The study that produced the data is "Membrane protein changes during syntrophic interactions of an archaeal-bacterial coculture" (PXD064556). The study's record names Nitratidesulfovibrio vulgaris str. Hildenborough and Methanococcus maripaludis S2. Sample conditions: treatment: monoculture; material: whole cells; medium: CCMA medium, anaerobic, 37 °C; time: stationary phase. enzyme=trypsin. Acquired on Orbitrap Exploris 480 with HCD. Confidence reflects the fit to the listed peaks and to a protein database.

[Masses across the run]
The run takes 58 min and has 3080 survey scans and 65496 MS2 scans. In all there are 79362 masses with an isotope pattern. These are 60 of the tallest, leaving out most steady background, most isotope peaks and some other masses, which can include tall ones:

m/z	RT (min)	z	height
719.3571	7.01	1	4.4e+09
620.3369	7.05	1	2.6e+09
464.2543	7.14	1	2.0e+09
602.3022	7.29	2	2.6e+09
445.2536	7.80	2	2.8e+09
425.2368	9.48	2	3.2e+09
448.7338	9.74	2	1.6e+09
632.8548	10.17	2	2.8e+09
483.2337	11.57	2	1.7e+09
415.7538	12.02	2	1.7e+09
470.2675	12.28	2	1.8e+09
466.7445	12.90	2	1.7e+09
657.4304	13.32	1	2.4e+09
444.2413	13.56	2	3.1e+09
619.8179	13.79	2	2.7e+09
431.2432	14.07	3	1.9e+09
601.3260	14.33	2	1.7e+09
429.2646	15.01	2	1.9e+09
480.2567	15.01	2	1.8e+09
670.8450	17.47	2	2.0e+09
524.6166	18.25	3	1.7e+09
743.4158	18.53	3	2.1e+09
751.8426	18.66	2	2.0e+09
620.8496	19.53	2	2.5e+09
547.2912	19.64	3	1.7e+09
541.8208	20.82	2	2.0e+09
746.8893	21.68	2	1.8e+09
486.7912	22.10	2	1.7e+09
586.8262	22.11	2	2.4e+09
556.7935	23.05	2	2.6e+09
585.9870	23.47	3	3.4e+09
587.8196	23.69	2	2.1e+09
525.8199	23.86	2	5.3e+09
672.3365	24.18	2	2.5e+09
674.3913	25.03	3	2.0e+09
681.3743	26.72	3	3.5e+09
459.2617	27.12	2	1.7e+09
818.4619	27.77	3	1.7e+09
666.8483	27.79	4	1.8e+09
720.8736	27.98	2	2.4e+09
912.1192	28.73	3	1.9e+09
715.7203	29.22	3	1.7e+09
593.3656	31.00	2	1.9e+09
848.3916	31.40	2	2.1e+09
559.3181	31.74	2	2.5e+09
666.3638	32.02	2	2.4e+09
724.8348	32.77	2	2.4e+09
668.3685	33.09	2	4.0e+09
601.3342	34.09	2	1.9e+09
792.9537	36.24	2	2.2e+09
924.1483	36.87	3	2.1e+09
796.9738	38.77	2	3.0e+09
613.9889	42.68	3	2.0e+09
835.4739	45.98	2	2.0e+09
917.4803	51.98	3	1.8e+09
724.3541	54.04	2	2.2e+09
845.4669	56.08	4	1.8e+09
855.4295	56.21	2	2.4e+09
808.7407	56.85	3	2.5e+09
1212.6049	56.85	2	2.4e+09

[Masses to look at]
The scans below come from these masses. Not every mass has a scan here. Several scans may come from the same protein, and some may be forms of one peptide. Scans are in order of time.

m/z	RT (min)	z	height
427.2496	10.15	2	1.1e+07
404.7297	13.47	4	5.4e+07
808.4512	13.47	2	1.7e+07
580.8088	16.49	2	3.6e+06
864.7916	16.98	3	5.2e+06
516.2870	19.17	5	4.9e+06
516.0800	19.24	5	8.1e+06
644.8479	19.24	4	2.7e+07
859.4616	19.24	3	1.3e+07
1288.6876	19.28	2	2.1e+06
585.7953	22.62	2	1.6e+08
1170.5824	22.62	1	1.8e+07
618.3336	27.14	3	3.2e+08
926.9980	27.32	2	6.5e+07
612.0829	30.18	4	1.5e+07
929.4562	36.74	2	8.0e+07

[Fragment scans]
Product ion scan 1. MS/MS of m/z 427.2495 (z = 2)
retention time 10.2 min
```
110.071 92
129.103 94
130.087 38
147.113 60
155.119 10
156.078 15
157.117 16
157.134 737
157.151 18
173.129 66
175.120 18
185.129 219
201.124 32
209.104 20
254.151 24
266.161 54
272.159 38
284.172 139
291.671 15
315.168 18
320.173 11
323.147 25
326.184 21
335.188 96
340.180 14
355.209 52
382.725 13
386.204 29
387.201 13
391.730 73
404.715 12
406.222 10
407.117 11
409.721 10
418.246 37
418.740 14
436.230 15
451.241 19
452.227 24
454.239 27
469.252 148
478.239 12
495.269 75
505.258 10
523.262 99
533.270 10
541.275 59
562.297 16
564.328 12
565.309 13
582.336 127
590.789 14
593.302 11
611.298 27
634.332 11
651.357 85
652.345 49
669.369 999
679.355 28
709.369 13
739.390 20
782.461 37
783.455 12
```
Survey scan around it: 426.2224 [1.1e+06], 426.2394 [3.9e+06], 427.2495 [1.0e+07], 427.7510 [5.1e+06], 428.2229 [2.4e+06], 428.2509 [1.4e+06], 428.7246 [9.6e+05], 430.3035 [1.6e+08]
Match: ALSLNAHK (prob. 0.99)
From: Archaeal glutamate synthase [NADPH] (gltB, Q6M137)
Interpreted peaks: immonium H at 110.07, y1-H2O at 129.10, y1-NH3 at 130.09, y1 at 147.11, a2 at 157.13, int LS-CO at 173.13, b2 at 185.13, int LS at 201.12, int AH at 209.10, b3-H2O at 254.15, y2-H2O at 266.16, b3 at 272.16, y2 at 284.17, y5(2+) at 291.67, int SLN at 315.17, int NAH at 323.15, y6-H2O(2+) at 326.18, y6(2+) at 335.19, y3 at 355.21, y7-H2O(2+) at 382.73, int SLNA at 386.20, y7(2+) at 391.73, p-H2O(2+) at 418.25, p-NH3(2+) at 418.74, int LNAH at 436.23, y4-H2O at 451.24, y4-NH3 at 452.23, y4 at 469.25, y5-NH3 at 565.31, y5 at 582.34, y6-H2O at 651.36, y6-NH3 at 652.35, y6 at 669.37

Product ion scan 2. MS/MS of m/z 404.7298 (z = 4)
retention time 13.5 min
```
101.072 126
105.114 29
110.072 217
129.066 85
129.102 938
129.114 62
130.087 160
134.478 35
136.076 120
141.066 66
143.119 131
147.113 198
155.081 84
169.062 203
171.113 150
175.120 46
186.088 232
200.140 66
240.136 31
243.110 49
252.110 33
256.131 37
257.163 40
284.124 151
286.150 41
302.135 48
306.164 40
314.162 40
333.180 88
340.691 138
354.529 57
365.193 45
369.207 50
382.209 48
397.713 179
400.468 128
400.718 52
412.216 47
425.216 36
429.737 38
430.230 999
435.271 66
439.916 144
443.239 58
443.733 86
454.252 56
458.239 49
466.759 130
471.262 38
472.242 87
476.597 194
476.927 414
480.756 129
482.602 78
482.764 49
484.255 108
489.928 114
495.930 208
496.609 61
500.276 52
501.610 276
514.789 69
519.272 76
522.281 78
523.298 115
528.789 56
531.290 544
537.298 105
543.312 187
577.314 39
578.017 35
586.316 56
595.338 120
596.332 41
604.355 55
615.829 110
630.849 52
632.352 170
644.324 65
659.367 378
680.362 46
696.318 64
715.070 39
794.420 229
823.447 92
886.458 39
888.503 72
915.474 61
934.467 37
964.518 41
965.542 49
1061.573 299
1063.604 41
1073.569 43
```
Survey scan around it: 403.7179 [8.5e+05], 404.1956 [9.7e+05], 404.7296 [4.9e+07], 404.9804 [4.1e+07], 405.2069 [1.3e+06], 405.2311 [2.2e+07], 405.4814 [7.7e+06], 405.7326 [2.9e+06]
Match: IGQGAKPGIGGHLPGEK (prob. 0.99)
From: Archaeal glutamate synthase [NADPH] (gltB, Q6M137)
Interpreted peaks: immonium Q at 101.07, immonium H at 110.07, int GA at 129.07, y1-H2O at 129.10, y1-NH3 at 130.09, a2 at 143.12, y1 at 147.11, int PG at 155.08, b2 at 171.11, int GQ at 186.09, int AK at 200.14, int GQG at 243.11, int GGH at 252.11, int GAK at 257.16, int PGE at 284.12, y3 at 333.18, y6(2+) at 340.69, y11(3+) at 354.53, int IGGH at 365.19, y7(2+) at 369.21, int PGIGG at 382.21, y8(2+) at 397.71, p-NH3(4+) at 400.47, p-NH3(4+) isotope at 400.72, y4-H2O at 412.22, y4 at 430.23, y14(3+) at 439.92, y9(2+) at 454.25, y15(3+) at 482.60, y10(2+) at 482.76, y16(3+) at 501.61, int PGIGGH at 519.27, y11-H2O(2+) at 522.28, b12-NH3(2+) at 528.79, y11(2+) at 531.29, b12(2+) at 537.30, y5 at 543.31, y12(2+) at 595.34, y13(2+) at 630.85, y14(2+) at 659.37, y6 at 680.36, y8 at 794.42, y10 at 964.52, y11 at 1061.57, b12 at 1073.57

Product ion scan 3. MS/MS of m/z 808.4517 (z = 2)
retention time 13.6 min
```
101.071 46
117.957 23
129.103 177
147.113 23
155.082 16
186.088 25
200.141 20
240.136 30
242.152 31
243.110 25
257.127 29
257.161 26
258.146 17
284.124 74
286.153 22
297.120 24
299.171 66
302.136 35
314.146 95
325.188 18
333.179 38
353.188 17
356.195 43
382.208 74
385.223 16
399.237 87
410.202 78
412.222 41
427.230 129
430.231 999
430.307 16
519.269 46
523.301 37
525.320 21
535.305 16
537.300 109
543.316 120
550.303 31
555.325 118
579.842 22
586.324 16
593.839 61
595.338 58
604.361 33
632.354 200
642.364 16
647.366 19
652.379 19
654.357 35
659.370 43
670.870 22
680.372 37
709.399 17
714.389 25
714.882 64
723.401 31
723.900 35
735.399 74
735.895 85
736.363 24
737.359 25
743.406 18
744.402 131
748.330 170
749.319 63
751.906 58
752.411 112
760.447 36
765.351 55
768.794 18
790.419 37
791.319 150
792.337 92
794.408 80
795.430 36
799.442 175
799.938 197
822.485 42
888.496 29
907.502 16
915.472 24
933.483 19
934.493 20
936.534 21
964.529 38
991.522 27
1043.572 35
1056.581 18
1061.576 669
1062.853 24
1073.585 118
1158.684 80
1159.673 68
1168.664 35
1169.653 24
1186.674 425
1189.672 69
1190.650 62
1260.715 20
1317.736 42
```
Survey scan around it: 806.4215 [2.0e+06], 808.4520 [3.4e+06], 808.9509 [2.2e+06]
The same neutral mass as scan 2, in a different charge state and at about the same time. Recurring here: that scan's y4, y5, y6, y8, y10, y11, y12(2+) and y14(2+).
Match: IGQGAKPGIGGHLPGEK (prob. 0.99)
From: Archaeal glutamate synthase [NADPH] (gltB, Q6M137)
Interpreted peaks: immonium Q at 101.07, y1-H2O at 129.10, y1 at 147.11, int PG at 155.08, int GQ at 186.09, int AK at 200.14, int GQG at 243.11, int QGA at 257.13, int GAK at 257.16, y2-H2O at 258.15, int PGE at 284.12, b3 at 299.17, int GQGA at 314.15, int PGIG at 325.19, y3 at 333.18, b4 at 356.20, int PGIGG at 382.21, int QGAK at 385.22, a5 at 399.24, b5-NH3 at 410.20, y4-H2O at 412.22, b5 at 427.23, y4 at 430.23, int PGIGGH at 519.27, b12(2+) at 537.30, y5 at 543.32, b6 at 555.33, y12-H2O(2+) at 586.32, b13(2+) at 593.84, y12(2+) at 595.34, b14(2+) at 642.36, b7 at 652.38, y14(2+) at 659.37, b15(2+) at 670.87, y6 at 680.37, b8 at 709.40, y15-H2O(2+) at 714.39, y15-NH3(2+) at 714.88, y15(2+) at 723.40, y15(2+) isotope at 723.90, b16(2+) at 735.40, b16(2+) isotope at 735.90, y16-NH3(2+) at 743.41, y16(2+) at 751.91, y8 at 794.41, p-H2O(2+) at 799.44, p-NH3(2+) at 799.94, b9 at 822.49, y9 at 907.50, b11 at 936.53, y10 at 964.53, y11-H2O at 1043.57, y11 at 1061.58, b12 at 1073.59, a13 at 1158.68, b13-H2O at 1168.66, b13-NH3 at 1169.65, b13 at 1186.67, y12 at 1189.67, y13 at 1260.72, y14 at 1317.74

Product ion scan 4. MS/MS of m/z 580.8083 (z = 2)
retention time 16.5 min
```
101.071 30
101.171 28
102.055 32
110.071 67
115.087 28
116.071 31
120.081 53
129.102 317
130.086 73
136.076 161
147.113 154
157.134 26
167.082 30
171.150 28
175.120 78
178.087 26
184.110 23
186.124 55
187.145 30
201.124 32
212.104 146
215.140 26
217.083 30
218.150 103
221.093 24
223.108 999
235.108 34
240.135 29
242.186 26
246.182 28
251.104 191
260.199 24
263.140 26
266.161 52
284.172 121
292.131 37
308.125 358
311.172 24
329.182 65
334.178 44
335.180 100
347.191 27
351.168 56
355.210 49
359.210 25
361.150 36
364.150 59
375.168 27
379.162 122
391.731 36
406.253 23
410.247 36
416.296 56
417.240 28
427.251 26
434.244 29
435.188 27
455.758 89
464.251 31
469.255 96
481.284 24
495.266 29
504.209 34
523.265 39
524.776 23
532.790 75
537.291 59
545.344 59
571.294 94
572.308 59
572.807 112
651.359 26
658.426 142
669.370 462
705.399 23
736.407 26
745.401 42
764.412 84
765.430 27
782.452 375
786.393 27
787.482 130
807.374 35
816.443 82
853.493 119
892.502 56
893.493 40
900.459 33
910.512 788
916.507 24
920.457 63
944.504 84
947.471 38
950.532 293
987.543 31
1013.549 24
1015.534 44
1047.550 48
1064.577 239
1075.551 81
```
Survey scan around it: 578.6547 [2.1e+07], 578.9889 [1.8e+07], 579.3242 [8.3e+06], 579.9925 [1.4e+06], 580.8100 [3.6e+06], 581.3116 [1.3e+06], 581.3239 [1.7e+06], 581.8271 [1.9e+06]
Relative to scan 1, this peptide measures about 307.12 Da heavier. Shared peaks include that scan's y1, y2, y3, y4, y6 and y7(2+).
Match: SYGALSLNAHK (prob. 0.99)
From: Archaeal glutamate synthase [NADPH] (gltB, Q6M137)
Interpreted peaks: immonium H at 110.07, y1-H2O at 129.10, y1-NH3 at 130.09, immonium Y at 136.08, y1 at 147.11, int LS at 201.12, int YG at 221.09, a2 at 223.11, b2 at 251.10, y2-H2O at 266.16, y2 at 284.17, int YGA at 292.13, b3 at 308.13, int GALS at 329.18, a4 at 351.17, y3 at 355.21, b4-H2O at 361.15, b4 at 379.16, y7(2+) at 391.73, y8(2+) at 427.25, y9(2+) at 455.76, y4 at 469.26, y10(2+) at 537.29, y6-H2O at 651.36, y6 at 669.37, y7-NH3 at 765.43, y7 at 782.45, y8 at 853.49, y9-H2O at 892.50, y9-NH3 at 893.49, y9 at 910.51

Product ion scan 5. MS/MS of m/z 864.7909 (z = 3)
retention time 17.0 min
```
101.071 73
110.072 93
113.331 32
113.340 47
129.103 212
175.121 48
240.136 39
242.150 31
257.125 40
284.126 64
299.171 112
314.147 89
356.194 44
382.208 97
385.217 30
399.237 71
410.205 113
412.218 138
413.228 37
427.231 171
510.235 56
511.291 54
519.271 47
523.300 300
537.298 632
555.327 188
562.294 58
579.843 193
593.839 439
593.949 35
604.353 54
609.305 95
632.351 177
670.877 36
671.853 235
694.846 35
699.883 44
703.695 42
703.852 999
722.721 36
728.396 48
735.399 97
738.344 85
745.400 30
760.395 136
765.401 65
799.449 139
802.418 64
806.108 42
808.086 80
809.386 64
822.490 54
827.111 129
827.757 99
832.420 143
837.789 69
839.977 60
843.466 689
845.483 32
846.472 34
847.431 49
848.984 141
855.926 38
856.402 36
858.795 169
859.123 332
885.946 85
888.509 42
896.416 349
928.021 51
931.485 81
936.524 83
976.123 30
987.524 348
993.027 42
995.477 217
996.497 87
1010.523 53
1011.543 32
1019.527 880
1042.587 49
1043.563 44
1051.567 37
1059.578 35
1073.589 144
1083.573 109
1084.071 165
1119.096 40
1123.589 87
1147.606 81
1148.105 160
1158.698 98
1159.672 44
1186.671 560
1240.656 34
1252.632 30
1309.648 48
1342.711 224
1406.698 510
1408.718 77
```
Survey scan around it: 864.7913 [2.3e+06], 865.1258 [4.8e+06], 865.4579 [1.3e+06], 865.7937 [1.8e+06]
Compared with scan 2, this peptide measures about 976.46 Da heavier. Recurring here: that scan's b12 and b12(2+). Moved by the same mass, divided by the ion's charge: scan 2's y1 to 1123.59 (y10 here), y3 to 1309.65 (y12 here), y4 to 1406.70 (y13 here), y8(2+) to 885.95 (y17(2+) here), y11(2+) to 1019.53 (y20(2+) here).
Match: IGQGAKPGIGGHLPGEKVSAEVSM(ox)TR (prob. 0.99)
From: Archaeal glutamate synthase [NADPH] (gltB, Q6M137)
Interpreted peaks: immonium Q at 101.07, immonium H at 110.07, y1 at 175.12, int QGA at 257.13, int PGE at 284.13, b3 at 299.17, int GQGA at 314.15, b4 at 356.19, int PGIGG at 382.21, a5 at 399.24, b5-NH3 at 410.21, int PGEK at 412.22, b5 at 427.23, y4 at 510.24, int PGEKV at 511.29, int PGIGGH at 519.27, b12(2+) at 537.30, b6 at 555.33, y10(2+) at 562.29, b13(2+) at 593.84, y5 at 609.31, b15(2+) at 670.88, y13-CH4SO(2+) at 671.85, y13-H2O(2+) at 694.85, y13(2+) at 703.85, y14-CH4SO(2+) at 728.40, b16(2+) at 735.40, y6 at 738.34, y14(2+) at 760.40, y23(3+) at 765.40, b17(2+) at 799.45, y24(3+) at 808.09, y7 at 809.39, b9 at 822.49, y8-CH4SO at 832.42, b18-H2O(2+) at 839.98, p-CH4SO(3+) at 843.47, b18(2+) at 848.98, p-H2O(3+) at 858.80, p-NH3(3+) at 859.12, y17(2+) at 885.95, y8 at 896.42, b20(2+) at 928.02, y9-CH4SO at 931.49, b11 at 936.52, y20-CH4SO(2+) at 987.52, y9 at 995.48, y20-H2O(2+) at 1010.52, y20(2+) at 1019.53, y10-CH4SO at 1059.58, b12 at 1073.59, y21(2+) at 1083.57, y21(2+) isotope at 1084.07, y22(2+) at 1119.10, y10 at 1123.59, y23(2+) at 1147.61, y23(2+) isotope at 1148.11, b13 at 1186.67, y11 at 1252.63, y12 at 1309.65, y13 at 1406.70

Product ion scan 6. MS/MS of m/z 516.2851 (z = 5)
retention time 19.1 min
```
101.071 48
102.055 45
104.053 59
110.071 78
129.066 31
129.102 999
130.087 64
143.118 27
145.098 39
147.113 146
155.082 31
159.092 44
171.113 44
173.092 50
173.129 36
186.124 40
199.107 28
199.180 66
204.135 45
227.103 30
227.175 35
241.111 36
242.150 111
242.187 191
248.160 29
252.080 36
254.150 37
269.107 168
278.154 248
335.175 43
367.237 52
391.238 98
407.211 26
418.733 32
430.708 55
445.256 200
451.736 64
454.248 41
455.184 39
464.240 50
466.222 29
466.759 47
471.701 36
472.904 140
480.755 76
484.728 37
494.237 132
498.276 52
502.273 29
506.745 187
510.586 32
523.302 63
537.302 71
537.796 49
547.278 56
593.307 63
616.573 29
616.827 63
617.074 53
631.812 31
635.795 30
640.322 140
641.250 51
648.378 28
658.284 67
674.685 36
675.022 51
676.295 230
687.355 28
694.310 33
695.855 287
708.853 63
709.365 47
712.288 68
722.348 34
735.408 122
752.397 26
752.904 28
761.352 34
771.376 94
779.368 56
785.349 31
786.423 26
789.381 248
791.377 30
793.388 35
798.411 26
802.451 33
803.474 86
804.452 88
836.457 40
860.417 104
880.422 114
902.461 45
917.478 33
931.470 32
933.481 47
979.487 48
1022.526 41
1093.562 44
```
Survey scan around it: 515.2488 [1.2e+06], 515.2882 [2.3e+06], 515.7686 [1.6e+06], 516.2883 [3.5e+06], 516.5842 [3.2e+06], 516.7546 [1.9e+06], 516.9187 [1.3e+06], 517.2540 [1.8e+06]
Match: IGQGAKPGIGGHLPGEKVSAEVSMTR via the M+1 peak (prob. 0.90)
From: Archaeal glutamate synthase [NADPH] (gltB, Q6M137)
Interpreted peaks: immonium Q at 101.07, immonium E at 102.06, immonium M at 104.05, immonium H at 110.07, a2 at 143.12, b2 at 171.11, y3 at 407.21, y13(3+) at 464.24, y4 at 494.24, b12(2+) at 537.30, y5 at 593.31, y20(3+) at 674.69, y20(3+) isotope at 675.02, y13(2+) at 695.86, y6 at 722.35, b16(2+) at 735.41, y14(2+) at 752.40, y14(2+) isotope at 752.90, y7 at 793.39, y8 at 880.42, y9 at 979.49

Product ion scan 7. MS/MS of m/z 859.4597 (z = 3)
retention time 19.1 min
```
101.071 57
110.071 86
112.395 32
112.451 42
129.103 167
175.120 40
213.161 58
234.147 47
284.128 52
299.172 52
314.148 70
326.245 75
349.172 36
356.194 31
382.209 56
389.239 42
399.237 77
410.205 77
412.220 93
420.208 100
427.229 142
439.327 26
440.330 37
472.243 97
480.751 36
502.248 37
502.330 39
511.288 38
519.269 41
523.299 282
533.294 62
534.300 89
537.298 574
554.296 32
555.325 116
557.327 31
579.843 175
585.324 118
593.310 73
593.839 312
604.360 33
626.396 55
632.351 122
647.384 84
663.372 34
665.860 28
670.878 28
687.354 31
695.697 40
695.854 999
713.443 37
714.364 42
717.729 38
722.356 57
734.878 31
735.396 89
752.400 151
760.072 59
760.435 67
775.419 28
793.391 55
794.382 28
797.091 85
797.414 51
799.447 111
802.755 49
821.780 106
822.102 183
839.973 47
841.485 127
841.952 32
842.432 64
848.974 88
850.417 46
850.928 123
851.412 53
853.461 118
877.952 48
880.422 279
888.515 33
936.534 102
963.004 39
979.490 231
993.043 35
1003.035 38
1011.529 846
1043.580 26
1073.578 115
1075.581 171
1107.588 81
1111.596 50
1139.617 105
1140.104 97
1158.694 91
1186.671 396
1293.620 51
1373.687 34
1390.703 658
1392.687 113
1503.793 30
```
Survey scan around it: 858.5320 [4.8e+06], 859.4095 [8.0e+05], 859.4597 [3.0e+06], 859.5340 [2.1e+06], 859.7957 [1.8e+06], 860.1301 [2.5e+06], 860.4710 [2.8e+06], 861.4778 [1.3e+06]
Relative to scan 5, this peptide measures about 15.99 Da lighter. Shared peaks include that scan's b12(2+), b13, b13(2+), b15(2+), b16(2+), b17(2+), b18(2+) and y1. Moved by the same mass: that scan's y5 to 593.31, y6 to 722.36, y7 to 793.39, y8 to 880.42, y9 to 979.49.
Match: IGQGAKPGIGGHLPGEKVSAEVSMTR (prob. 0.99)
From: Archaeal glutamate synthase [NADPH] (gltB, Q6M137)
Interpreted peaks: immonium Q at 101.07, immonium H at 110.07, y1 at 175.12, int PGE at 284.13, b3 at 299.17, int GQGA at 314.15, b4 at 356.19, int PGIGG at 382.21, a5 at 399.24, b5-NH3 at 410.21, int PGEK at 412.22, b5 at 427.23, int PGEKV at 511.29, int PGIGGH at 519.27, b12(2+) at 537.30, y10(2+) at 554.30, b6 at 555.33, b13-NH3(2+) at 585.32, y5 at 593.31, b13(2+) at 593.84, b15(2+) at 670.88, y13(2+) at 695.85, y6 at 722.36, b16(2+) at 735.40, y14(2+) at 752.40, y23(3+) at 760.07, y7 at 793.39, b17(2+) at 799.45, y24(3+) at 802.76, b18-H2O(2+) at 839.97, b18(2+) at 848.97, p-H2O(3+) at 853.46, y17(2+) at 877.95, y8 at 880.42, b11 at 936.53, y19(2+) at 963.00, y9 at 979.49, y20(2+) at 1011.53, b12 at 1073.58, y21(2+) at 1075.58, y10 at 1107.59, y23(2+) at 1139.62, b13 at 1186.67, y13-NH3 at 1373.69, y13 at 1390.70, y14 at 1503.79

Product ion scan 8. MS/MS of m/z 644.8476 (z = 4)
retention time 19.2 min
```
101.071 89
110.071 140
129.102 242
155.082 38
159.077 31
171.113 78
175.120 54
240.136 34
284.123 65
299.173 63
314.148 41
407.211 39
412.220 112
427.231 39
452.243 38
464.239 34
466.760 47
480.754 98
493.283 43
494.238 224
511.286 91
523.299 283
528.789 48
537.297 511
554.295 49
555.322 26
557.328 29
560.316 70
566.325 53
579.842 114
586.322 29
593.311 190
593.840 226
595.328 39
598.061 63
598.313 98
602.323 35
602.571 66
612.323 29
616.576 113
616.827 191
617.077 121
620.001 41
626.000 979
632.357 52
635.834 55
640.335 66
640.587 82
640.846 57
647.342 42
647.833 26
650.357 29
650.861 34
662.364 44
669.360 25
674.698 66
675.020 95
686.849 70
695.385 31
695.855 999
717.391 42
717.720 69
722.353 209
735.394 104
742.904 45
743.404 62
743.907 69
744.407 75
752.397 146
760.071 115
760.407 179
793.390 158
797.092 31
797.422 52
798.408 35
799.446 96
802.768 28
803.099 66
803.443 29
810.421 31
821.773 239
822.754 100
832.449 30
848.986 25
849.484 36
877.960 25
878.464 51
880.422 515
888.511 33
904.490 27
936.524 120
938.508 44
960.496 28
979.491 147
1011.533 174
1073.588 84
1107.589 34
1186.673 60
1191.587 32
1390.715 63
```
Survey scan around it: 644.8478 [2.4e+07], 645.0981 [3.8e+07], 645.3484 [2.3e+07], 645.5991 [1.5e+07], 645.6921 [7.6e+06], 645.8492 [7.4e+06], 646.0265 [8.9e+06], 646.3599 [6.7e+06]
Same neutral mass as scan 7, in a different charge state and at about the same time. Shared peaks include that scan's y10(2+), y13, y13(2+), y14(2+), y17(2+), y20(2+), y23(3+) and y24(3+).
Match: IGQGAKPGIGGHLPGEKVSAEVSMTR (prob. 0.99)
From: Archaeal glutamate synthase [NADPH] (gltB, Q6M137)
Interpreted peaks: immonium Q at 101.07, immonium H at 110.07, int PG at 155.08, int SA at 159.08, b2 at 171.11, y1 at 175.12, int PGE at 284.12, b3 at 299.17, int GQGA at 314.15, y3 at 407.21, int PGEK at 412.22, b5 at 427.23, y13(3+) at 464.24, y4 at 494.24, int PGEKV at 511.29, b12-NH3(2+) at 528.79, b12(2+) at 537.30, y10(2+) at 554.30, b6 at 555.32, b18(3+) at 566.33, y5 at 593.31, b13(2+) at 593.84, b19(3+) at 595.33, y24(4+) at 602.32, y24(4+) isotope at 602.57, y25(4+) at 616.58, y25(4+) isotope at 616.83, y25(4+) 2nd isotope at 617.08, p-H2O(4+) at 640.34, p-NH3(4+) at 640.59, b15-NH3(2+) at 662.36, y20(3+) at 674.70, y13-H2O(2+) at 686.85, y13(2+) at 695.86, y21(3+) at 717.39, y21(3+) isotope at 717.72, y6 at 722.35, b16(2+) at 735.39, y14-H2O(2+) at 743.40, y14-H2O(2+) isotope at 743.91, y14-H2O(2+) 2nd isotope at 744.41, y14(2+) at 752.40, y23(3+) at 760.07, y23(3+) isotope at 760.41, y7 at 793.39, b17(2+) at 799.45, y24(3+) at 802.77, y24(3+) isotope at 803.10, y25(3+) at 821.77, b18(2+) at 848.99, b18(2+) isotope at 849.48, y17(2+) at 877.96, y17(2+) isotope at 878.46, y8 at 880.42, b11 at 936.52, y9 at 979.49, y20(2+) at 1011.53, b12 at 1073.59, y10 at 1107.59, b13 at 1186.67, y13 at 1390.72

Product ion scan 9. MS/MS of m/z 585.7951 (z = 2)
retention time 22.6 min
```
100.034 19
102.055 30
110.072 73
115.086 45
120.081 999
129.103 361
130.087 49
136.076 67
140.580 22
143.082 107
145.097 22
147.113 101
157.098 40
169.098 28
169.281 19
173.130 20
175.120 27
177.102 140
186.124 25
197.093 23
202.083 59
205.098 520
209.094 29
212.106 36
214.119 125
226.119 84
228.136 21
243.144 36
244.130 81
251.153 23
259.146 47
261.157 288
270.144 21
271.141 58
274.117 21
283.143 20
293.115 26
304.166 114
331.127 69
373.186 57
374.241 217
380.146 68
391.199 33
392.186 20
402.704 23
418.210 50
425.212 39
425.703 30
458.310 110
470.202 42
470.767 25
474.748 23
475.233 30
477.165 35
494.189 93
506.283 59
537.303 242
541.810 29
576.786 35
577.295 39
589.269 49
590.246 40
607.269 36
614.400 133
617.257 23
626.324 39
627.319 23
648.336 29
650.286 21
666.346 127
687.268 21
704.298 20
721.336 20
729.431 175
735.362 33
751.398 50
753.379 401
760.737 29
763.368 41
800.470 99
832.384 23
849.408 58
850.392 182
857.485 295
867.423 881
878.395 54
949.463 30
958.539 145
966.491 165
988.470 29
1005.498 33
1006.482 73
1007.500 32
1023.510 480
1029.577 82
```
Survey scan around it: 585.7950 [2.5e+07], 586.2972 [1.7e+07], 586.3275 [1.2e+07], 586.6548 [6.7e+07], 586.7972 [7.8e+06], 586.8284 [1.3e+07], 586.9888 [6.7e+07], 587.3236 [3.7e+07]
Match: FGVNSEYLNK (prob. 0.99)
From: Archaeal glutamate synthase [NADPH] (gltB, Q6M137)
Interpreted peaks: immonium E at 102.06, immonium F at 120.08, y1-H2O at 129.10, y1-NH3 at 130.09, immonium Y at 136.08, y1 at 147.11, int GV at 157.10, a2 at 177.10, int NS at 202.08, b2 at 205.10, int LN at 228.14, y2-H2O at 243.14, y2-NH3 at 244.13, y2 at 261.16, int GVN at 271.14, int EY at 293.12, b3 at 304.17, int NSE at 331.13, y3 at 374.24, int SEY at 380.15, int YLN at 391.20, b4 at 418.21, y7-H2O(2+) at 425.21, y7-NH3(2+) at 425.70, y8-H2O(2+) at 474.75, y8-NH3(2+) at 475.23, int NSEY at 494.19, y4 at 537.30, p-H2O(2+) at 576.79, b6-NH3 at 617.26, y5-H2O at 648.34, y5 at 666.35, y6-H2O at 735.36, y6 at 753.38, y7-H2O at 849.41, y7-NH3 at 850.39, y7 at 867.42, y8-NH3 at 949.46, y8 at 966.49, y9-H2O at 1005.50, y9 at 1023.51
Probable co-eluting peptide: AAATGADGVGLLR/2 at m/z 586.33, with b2 at 143.08, y1 at 175.12, b3 at 214.12, y4 at 458.31, y6 at 614.40, y7 at 729.43, y9 at 857.49, y10 at 958.54, y11 at 1029.58

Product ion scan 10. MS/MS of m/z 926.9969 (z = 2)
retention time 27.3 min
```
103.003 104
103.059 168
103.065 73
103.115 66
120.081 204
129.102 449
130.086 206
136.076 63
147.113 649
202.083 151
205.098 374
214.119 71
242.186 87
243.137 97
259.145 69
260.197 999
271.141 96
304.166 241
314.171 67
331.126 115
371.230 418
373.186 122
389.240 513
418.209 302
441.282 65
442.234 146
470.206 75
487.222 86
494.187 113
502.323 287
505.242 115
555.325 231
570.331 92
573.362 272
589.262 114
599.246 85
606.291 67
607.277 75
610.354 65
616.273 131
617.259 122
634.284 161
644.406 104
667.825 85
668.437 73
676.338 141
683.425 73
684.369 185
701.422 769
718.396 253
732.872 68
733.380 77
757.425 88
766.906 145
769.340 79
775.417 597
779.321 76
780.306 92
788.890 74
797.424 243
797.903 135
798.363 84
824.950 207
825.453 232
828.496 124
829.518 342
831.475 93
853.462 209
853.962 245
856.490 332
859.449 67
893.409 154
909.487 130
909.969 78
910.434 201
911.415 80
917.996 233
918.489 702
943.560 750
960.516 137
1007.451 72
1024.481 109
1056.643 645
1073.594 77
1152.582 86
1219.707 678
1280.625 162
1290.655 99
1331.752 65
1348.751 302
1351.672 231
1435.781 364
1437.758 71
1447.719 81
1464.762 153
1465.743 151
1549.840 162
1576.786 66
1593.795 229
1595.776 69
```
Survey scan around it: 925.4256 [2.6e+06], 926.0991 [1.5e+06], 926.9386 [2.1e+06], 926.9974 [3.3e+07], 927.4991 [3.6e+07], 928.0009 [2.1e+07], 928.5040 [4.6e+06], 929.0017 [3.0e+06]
Relative to scan 9, the neutral mass is about 682.40 Da heavier. Shared peaks include scan 9's b2, b3, b4 and y1. Moved by the same mass: that scan's y2 to 943.56 (y9 here), y3 to 1056.64 (y10 here), y4 to 1219.71 (y11 here), y5 to 1348.75 (y12 here), y6 to 1435.78 (y13 here).
Match: FGVNSEYLNKGAAIEIK (prob. 0.99)
From: Archaeal glutamate synthase [NADPH] (gltB, Q6M137)
Interpreted peaks: immonium F at 120.08, y1-H2O at 129.10, y1-NH3 at 130.09, immonium Y at 136.08, y1 at 147.11, int NS at 202.08, b2 at 205.10, int VN at 214.12, y2-H2O at 242.19, int IE at 243.14, y2 at 260.20, int GVN at 271.14, b3 at 304.17, int AIE at 314.17, int NSE at 331.13, y3-H2O at 371.23, y3 at 389.24, b4 at 418.21, int NSEY at 494.19, y4 at 502.32, b5 at 505.24, y5 at 573.36, a6 at 606.29, y11(2+) at 610.35, b6-H2O at 616.27, b6-NH3 at 617.26, b6 at 634.28, y6 at 644.41, b13-NH3(2+) at 667.83, b13(2+) at 676.34, y7 at 701.42, y13(2+) at 718.40, b14(2+) at 732.87, b14(2+) isotope at 733.38, y14-NH3(2+) at 766.91, y14(2+) at 775.42, b15-NH3(2+) at 788.89, y15(2+) at 824.95, y15(2+) isotope at 825.45, y8 at 829.52, y16(2+) at 853.46, y16(2+) isotope at 853.96, b8-NH3 at 893.41, b8 at 910.43, p-H2O(2+) at 918.00, p-NH3(2+) at 918.49, y9 at 943.56, b9-NH3 at 1007.45, b9 at 1024.48, y10 at 1056.64, b10 at 1152.58, y11 at 1219.71, b12 at 1280.63, y12 at 1348.75, b13 at 1351.67, y13 at 1435.78, b14-NH3 at 1447.72, b14 at 1464.76, y14 at 1549.84, b15 at 1593.80

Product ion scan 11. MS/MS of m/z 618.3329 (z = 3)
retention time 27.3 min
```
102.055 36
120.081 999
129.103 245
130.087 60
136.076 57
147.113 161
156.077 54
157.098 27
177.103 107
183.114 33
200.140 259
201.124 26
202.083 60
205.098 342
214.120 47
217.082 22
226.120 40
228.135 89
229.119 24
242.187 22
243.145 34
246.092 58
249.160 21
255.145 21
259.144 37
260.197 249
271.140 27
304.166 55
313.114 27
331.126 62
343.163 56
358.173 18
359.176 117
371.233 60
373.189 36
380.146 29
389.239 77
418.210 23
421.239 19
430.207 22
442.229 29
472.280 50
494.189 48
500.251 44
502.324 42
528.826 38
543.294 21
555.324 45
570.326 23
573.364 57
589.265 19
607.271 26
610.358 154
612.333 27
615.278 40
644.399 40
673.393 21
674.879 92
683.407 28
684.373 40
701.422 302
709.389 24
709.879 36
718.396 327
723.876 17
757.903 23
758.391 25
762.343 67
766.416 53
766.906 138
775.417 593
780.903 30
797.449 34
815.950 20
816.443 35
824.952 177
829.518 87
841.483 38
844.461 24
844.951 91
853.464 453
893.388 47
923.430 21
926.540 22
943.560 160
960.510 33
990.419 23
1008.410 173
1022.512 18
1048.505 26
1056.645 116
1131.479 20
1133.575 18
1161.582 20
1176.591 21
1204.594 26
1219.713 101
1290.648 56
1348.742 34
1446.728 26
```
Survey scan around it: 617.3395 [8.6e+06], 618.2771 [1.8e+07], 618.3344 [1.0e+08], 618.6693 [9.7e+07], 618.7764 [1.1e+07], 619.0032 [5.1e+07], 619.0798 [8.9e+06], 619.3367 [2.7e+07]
Same neutral mass as scan 10, in a different charge state and at about the same time. The peaks in common include scan 10's y10, y11, y11(2+), y12, y13(2+), y14(2+), y15(2+) and y16(2+).
Match: FGVNSEYLNKGAAIEIK (prob. 0.99)
From: Archaeal glutamate synthase [NADPH] (gltB, Q6M137)
Interpreted peaks: immonium E at 102.06, immonium F at 120.08, y1-H2O at 129.10, y1-NH3 at 130.09, immonium Y at 136.08, y1 at 147.11, int GV at 157.10, a2 at 177.10, int LN-CO at 200.14, int NS at 202.08, b2 at 205.10, int VN at 214.12, int SE at 217.08, int LN at 228.14, y2-H2O at 242.19, int NK at 243.15, y2 at 260.20, int GVN at 271.14, b3 at 304.17, int NSE-H2O at 313.11, int NSE at 331.13, int GVNS at 358.17, y3-H2O at 371.23, int SEY at 380.15, y3 at 389.24, b4 at 418.21, y9(2+) at 472.28, int NSEY at 494.19, y4 at 502.32, y10(2+) at 528.83, y5 at 573.36, y11(2+) at 610.36, p-H2O(3+) at 612.33, y6 at 644.40, y12(2+) at 674.88, y7-H2O at 683.41, y7 at 701.42, y13-H2O(2+) at 709.39, y13-NH3(2+) at 709.88, y13(2+) at 718.40, b14-H2O(2+) at 723.88, y14-H2O(2+) at 766.42, y14-NH3(2+) at 766.91, y14(2+) at 775.42, y15-H2O(2+) at 815.95, y15-NH3(2+) at 816.44, y15(2+) at 824.95, y8 at 829.52, y16-H2O(2+) at 844.46, y16(2+) at 853.46, y9-NH3 at 926.54, y9 at 943.56, y10 at 1056.65, y11 at 1219.71, y12 at 1348.74

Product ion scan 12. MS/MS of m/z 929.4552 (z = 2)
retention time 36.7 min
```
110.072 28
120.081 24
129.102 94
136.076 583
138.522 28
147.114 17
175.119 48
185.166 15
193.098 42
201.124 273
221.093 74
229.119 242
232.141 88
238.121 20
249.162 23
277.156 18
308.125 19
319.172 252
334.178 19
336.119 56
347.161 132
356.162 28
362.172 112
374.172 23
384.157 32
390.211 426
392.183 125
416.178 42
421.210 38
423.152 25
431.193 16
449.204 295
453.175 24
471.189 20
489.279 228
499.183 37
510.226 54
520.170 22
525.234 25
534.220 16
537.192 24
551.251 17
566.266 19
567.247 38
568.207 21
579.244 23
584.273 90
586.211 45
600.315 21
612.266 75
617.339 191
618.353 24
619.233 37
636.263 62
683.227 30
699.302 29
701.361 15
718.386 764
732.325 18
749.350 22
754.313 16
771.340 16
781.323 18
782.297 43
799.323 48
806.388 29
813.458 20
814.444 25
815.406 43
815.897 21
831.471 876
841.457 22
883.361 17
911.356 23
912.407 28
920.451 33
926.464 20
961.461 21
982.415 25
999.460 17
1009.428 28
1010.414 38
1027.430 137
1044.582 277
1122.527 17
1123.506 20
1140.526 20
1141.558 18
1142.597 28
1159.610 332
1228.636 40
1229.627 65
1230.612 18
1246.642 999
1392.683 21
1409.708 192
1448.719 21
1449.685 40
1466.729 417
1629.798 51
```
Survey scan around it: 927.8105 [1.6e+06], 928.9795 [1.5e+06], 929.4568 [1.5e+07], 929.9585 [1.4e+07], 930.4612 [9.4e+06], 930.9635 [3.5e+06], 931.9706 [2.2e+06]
Match: DLYGYSDNVITQVASGR (prob. 0.99)
From: Archaeal glutamate synthase [NADPH] (gltB, Q6M137)
Interpreted peaks: immonium Y at 136.08, y1 at 175.12, int YG-CO at 193.10, a2 at 201.12, int YG at 221.09, b2 at 229.12, y2 at 232.14, int LY-CO at 249.16, int LY at 277.16, int GYS at 308.13, y3 at 319.17, int LYG at 334.18, b3-H2O at 374.17, int YGY at 384.16, y4 at 390.21, b3 at 392.18, int SDNV at 416.18, a4 at 421.21, int GYSD at 423.15, b4-H2O at 431.19, b4 at 449.20, int YGYS at 471.19, y5 at 489.28, a5 at 584.27, y6-NH3 at 600.32, b5 at 612.27, y6 at 617.34, b6 at 699.30, y7-NH3 at 701.36, y7 at 718.39, y15-H2O(2+) at 806.39, y8-H2O at 813.46, y8-NH3 at 814.44, y15(2+) at 815.41, y8 at 831.47, p-H2O(2+) at 920.45, b9-H2O at 1009.43, b9-NH3 at 1010.41, b9 at 1027.43, y10 at 1044.58, b10-NH3 at 1123.51, b10 at 1140.53, y11 at 1159.61, y12-H2O at 1228.64, y12 at 1246.64, y13-NH3 at 1392.68, y13 at 1409.71, y14-H2O at 1448.72, y14 at 1466.73, y15 at 1629.80

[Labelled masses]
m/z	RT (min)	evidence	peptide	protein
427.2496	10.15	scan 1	ALSLNAHK	gltB
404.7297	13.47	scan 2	IGQGAKPGIGGHLPGEK	gltB
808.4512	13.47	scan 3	IGQGAKPGIGGHLPGEK	gltB
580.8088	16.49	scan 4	SYGALSLNAHK	gltB
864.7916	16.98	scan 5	IGQGAKPGIGGHLPGEKVSAEVSM(ox)TR	gltB
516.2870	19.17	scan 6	IGQGAKPGIGGHLPGEKVSAEVSMTR via the M+1 peak	gltB
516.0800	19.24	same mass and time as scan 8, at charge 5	IGQGAKPGIGGHLPGEKVSAEVSMTR	gltB
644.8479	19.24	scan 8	IGQGAKPGIGGHLPGEKVSAEVSMTR	gltB
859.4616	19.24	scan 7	IGQGAKPGIGGHLPGEKVSAEVSMTR	gltB
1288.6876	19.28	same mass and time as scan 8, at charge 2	IGQGAKPGIGGHLPGEKVSAEVSMTR	gltB
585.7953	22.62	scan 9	FGVNSEYLNK	gltB
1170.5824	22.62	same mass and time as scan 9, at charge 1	FGVNSEYLNK	gltB
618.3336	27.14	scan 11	FGVNSEYLNKGAAIEIK	gltB
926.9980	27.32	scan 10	FGVNSEYLNKGAAIEIK	gltB
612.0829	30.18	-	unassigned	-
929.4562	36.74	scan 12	DLYGYSDNVITQVASGR	gltB

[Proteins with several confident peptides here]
- Scans 1, 2, 3, 4, 5, 6, 7, 8, 9, 10, 11 and 12: 7 peptides of Archaeal glutamate synthase [NADPH] (gltB, Q6M137). These scans cover residues 184-194 and 217-276 of its 510 residues.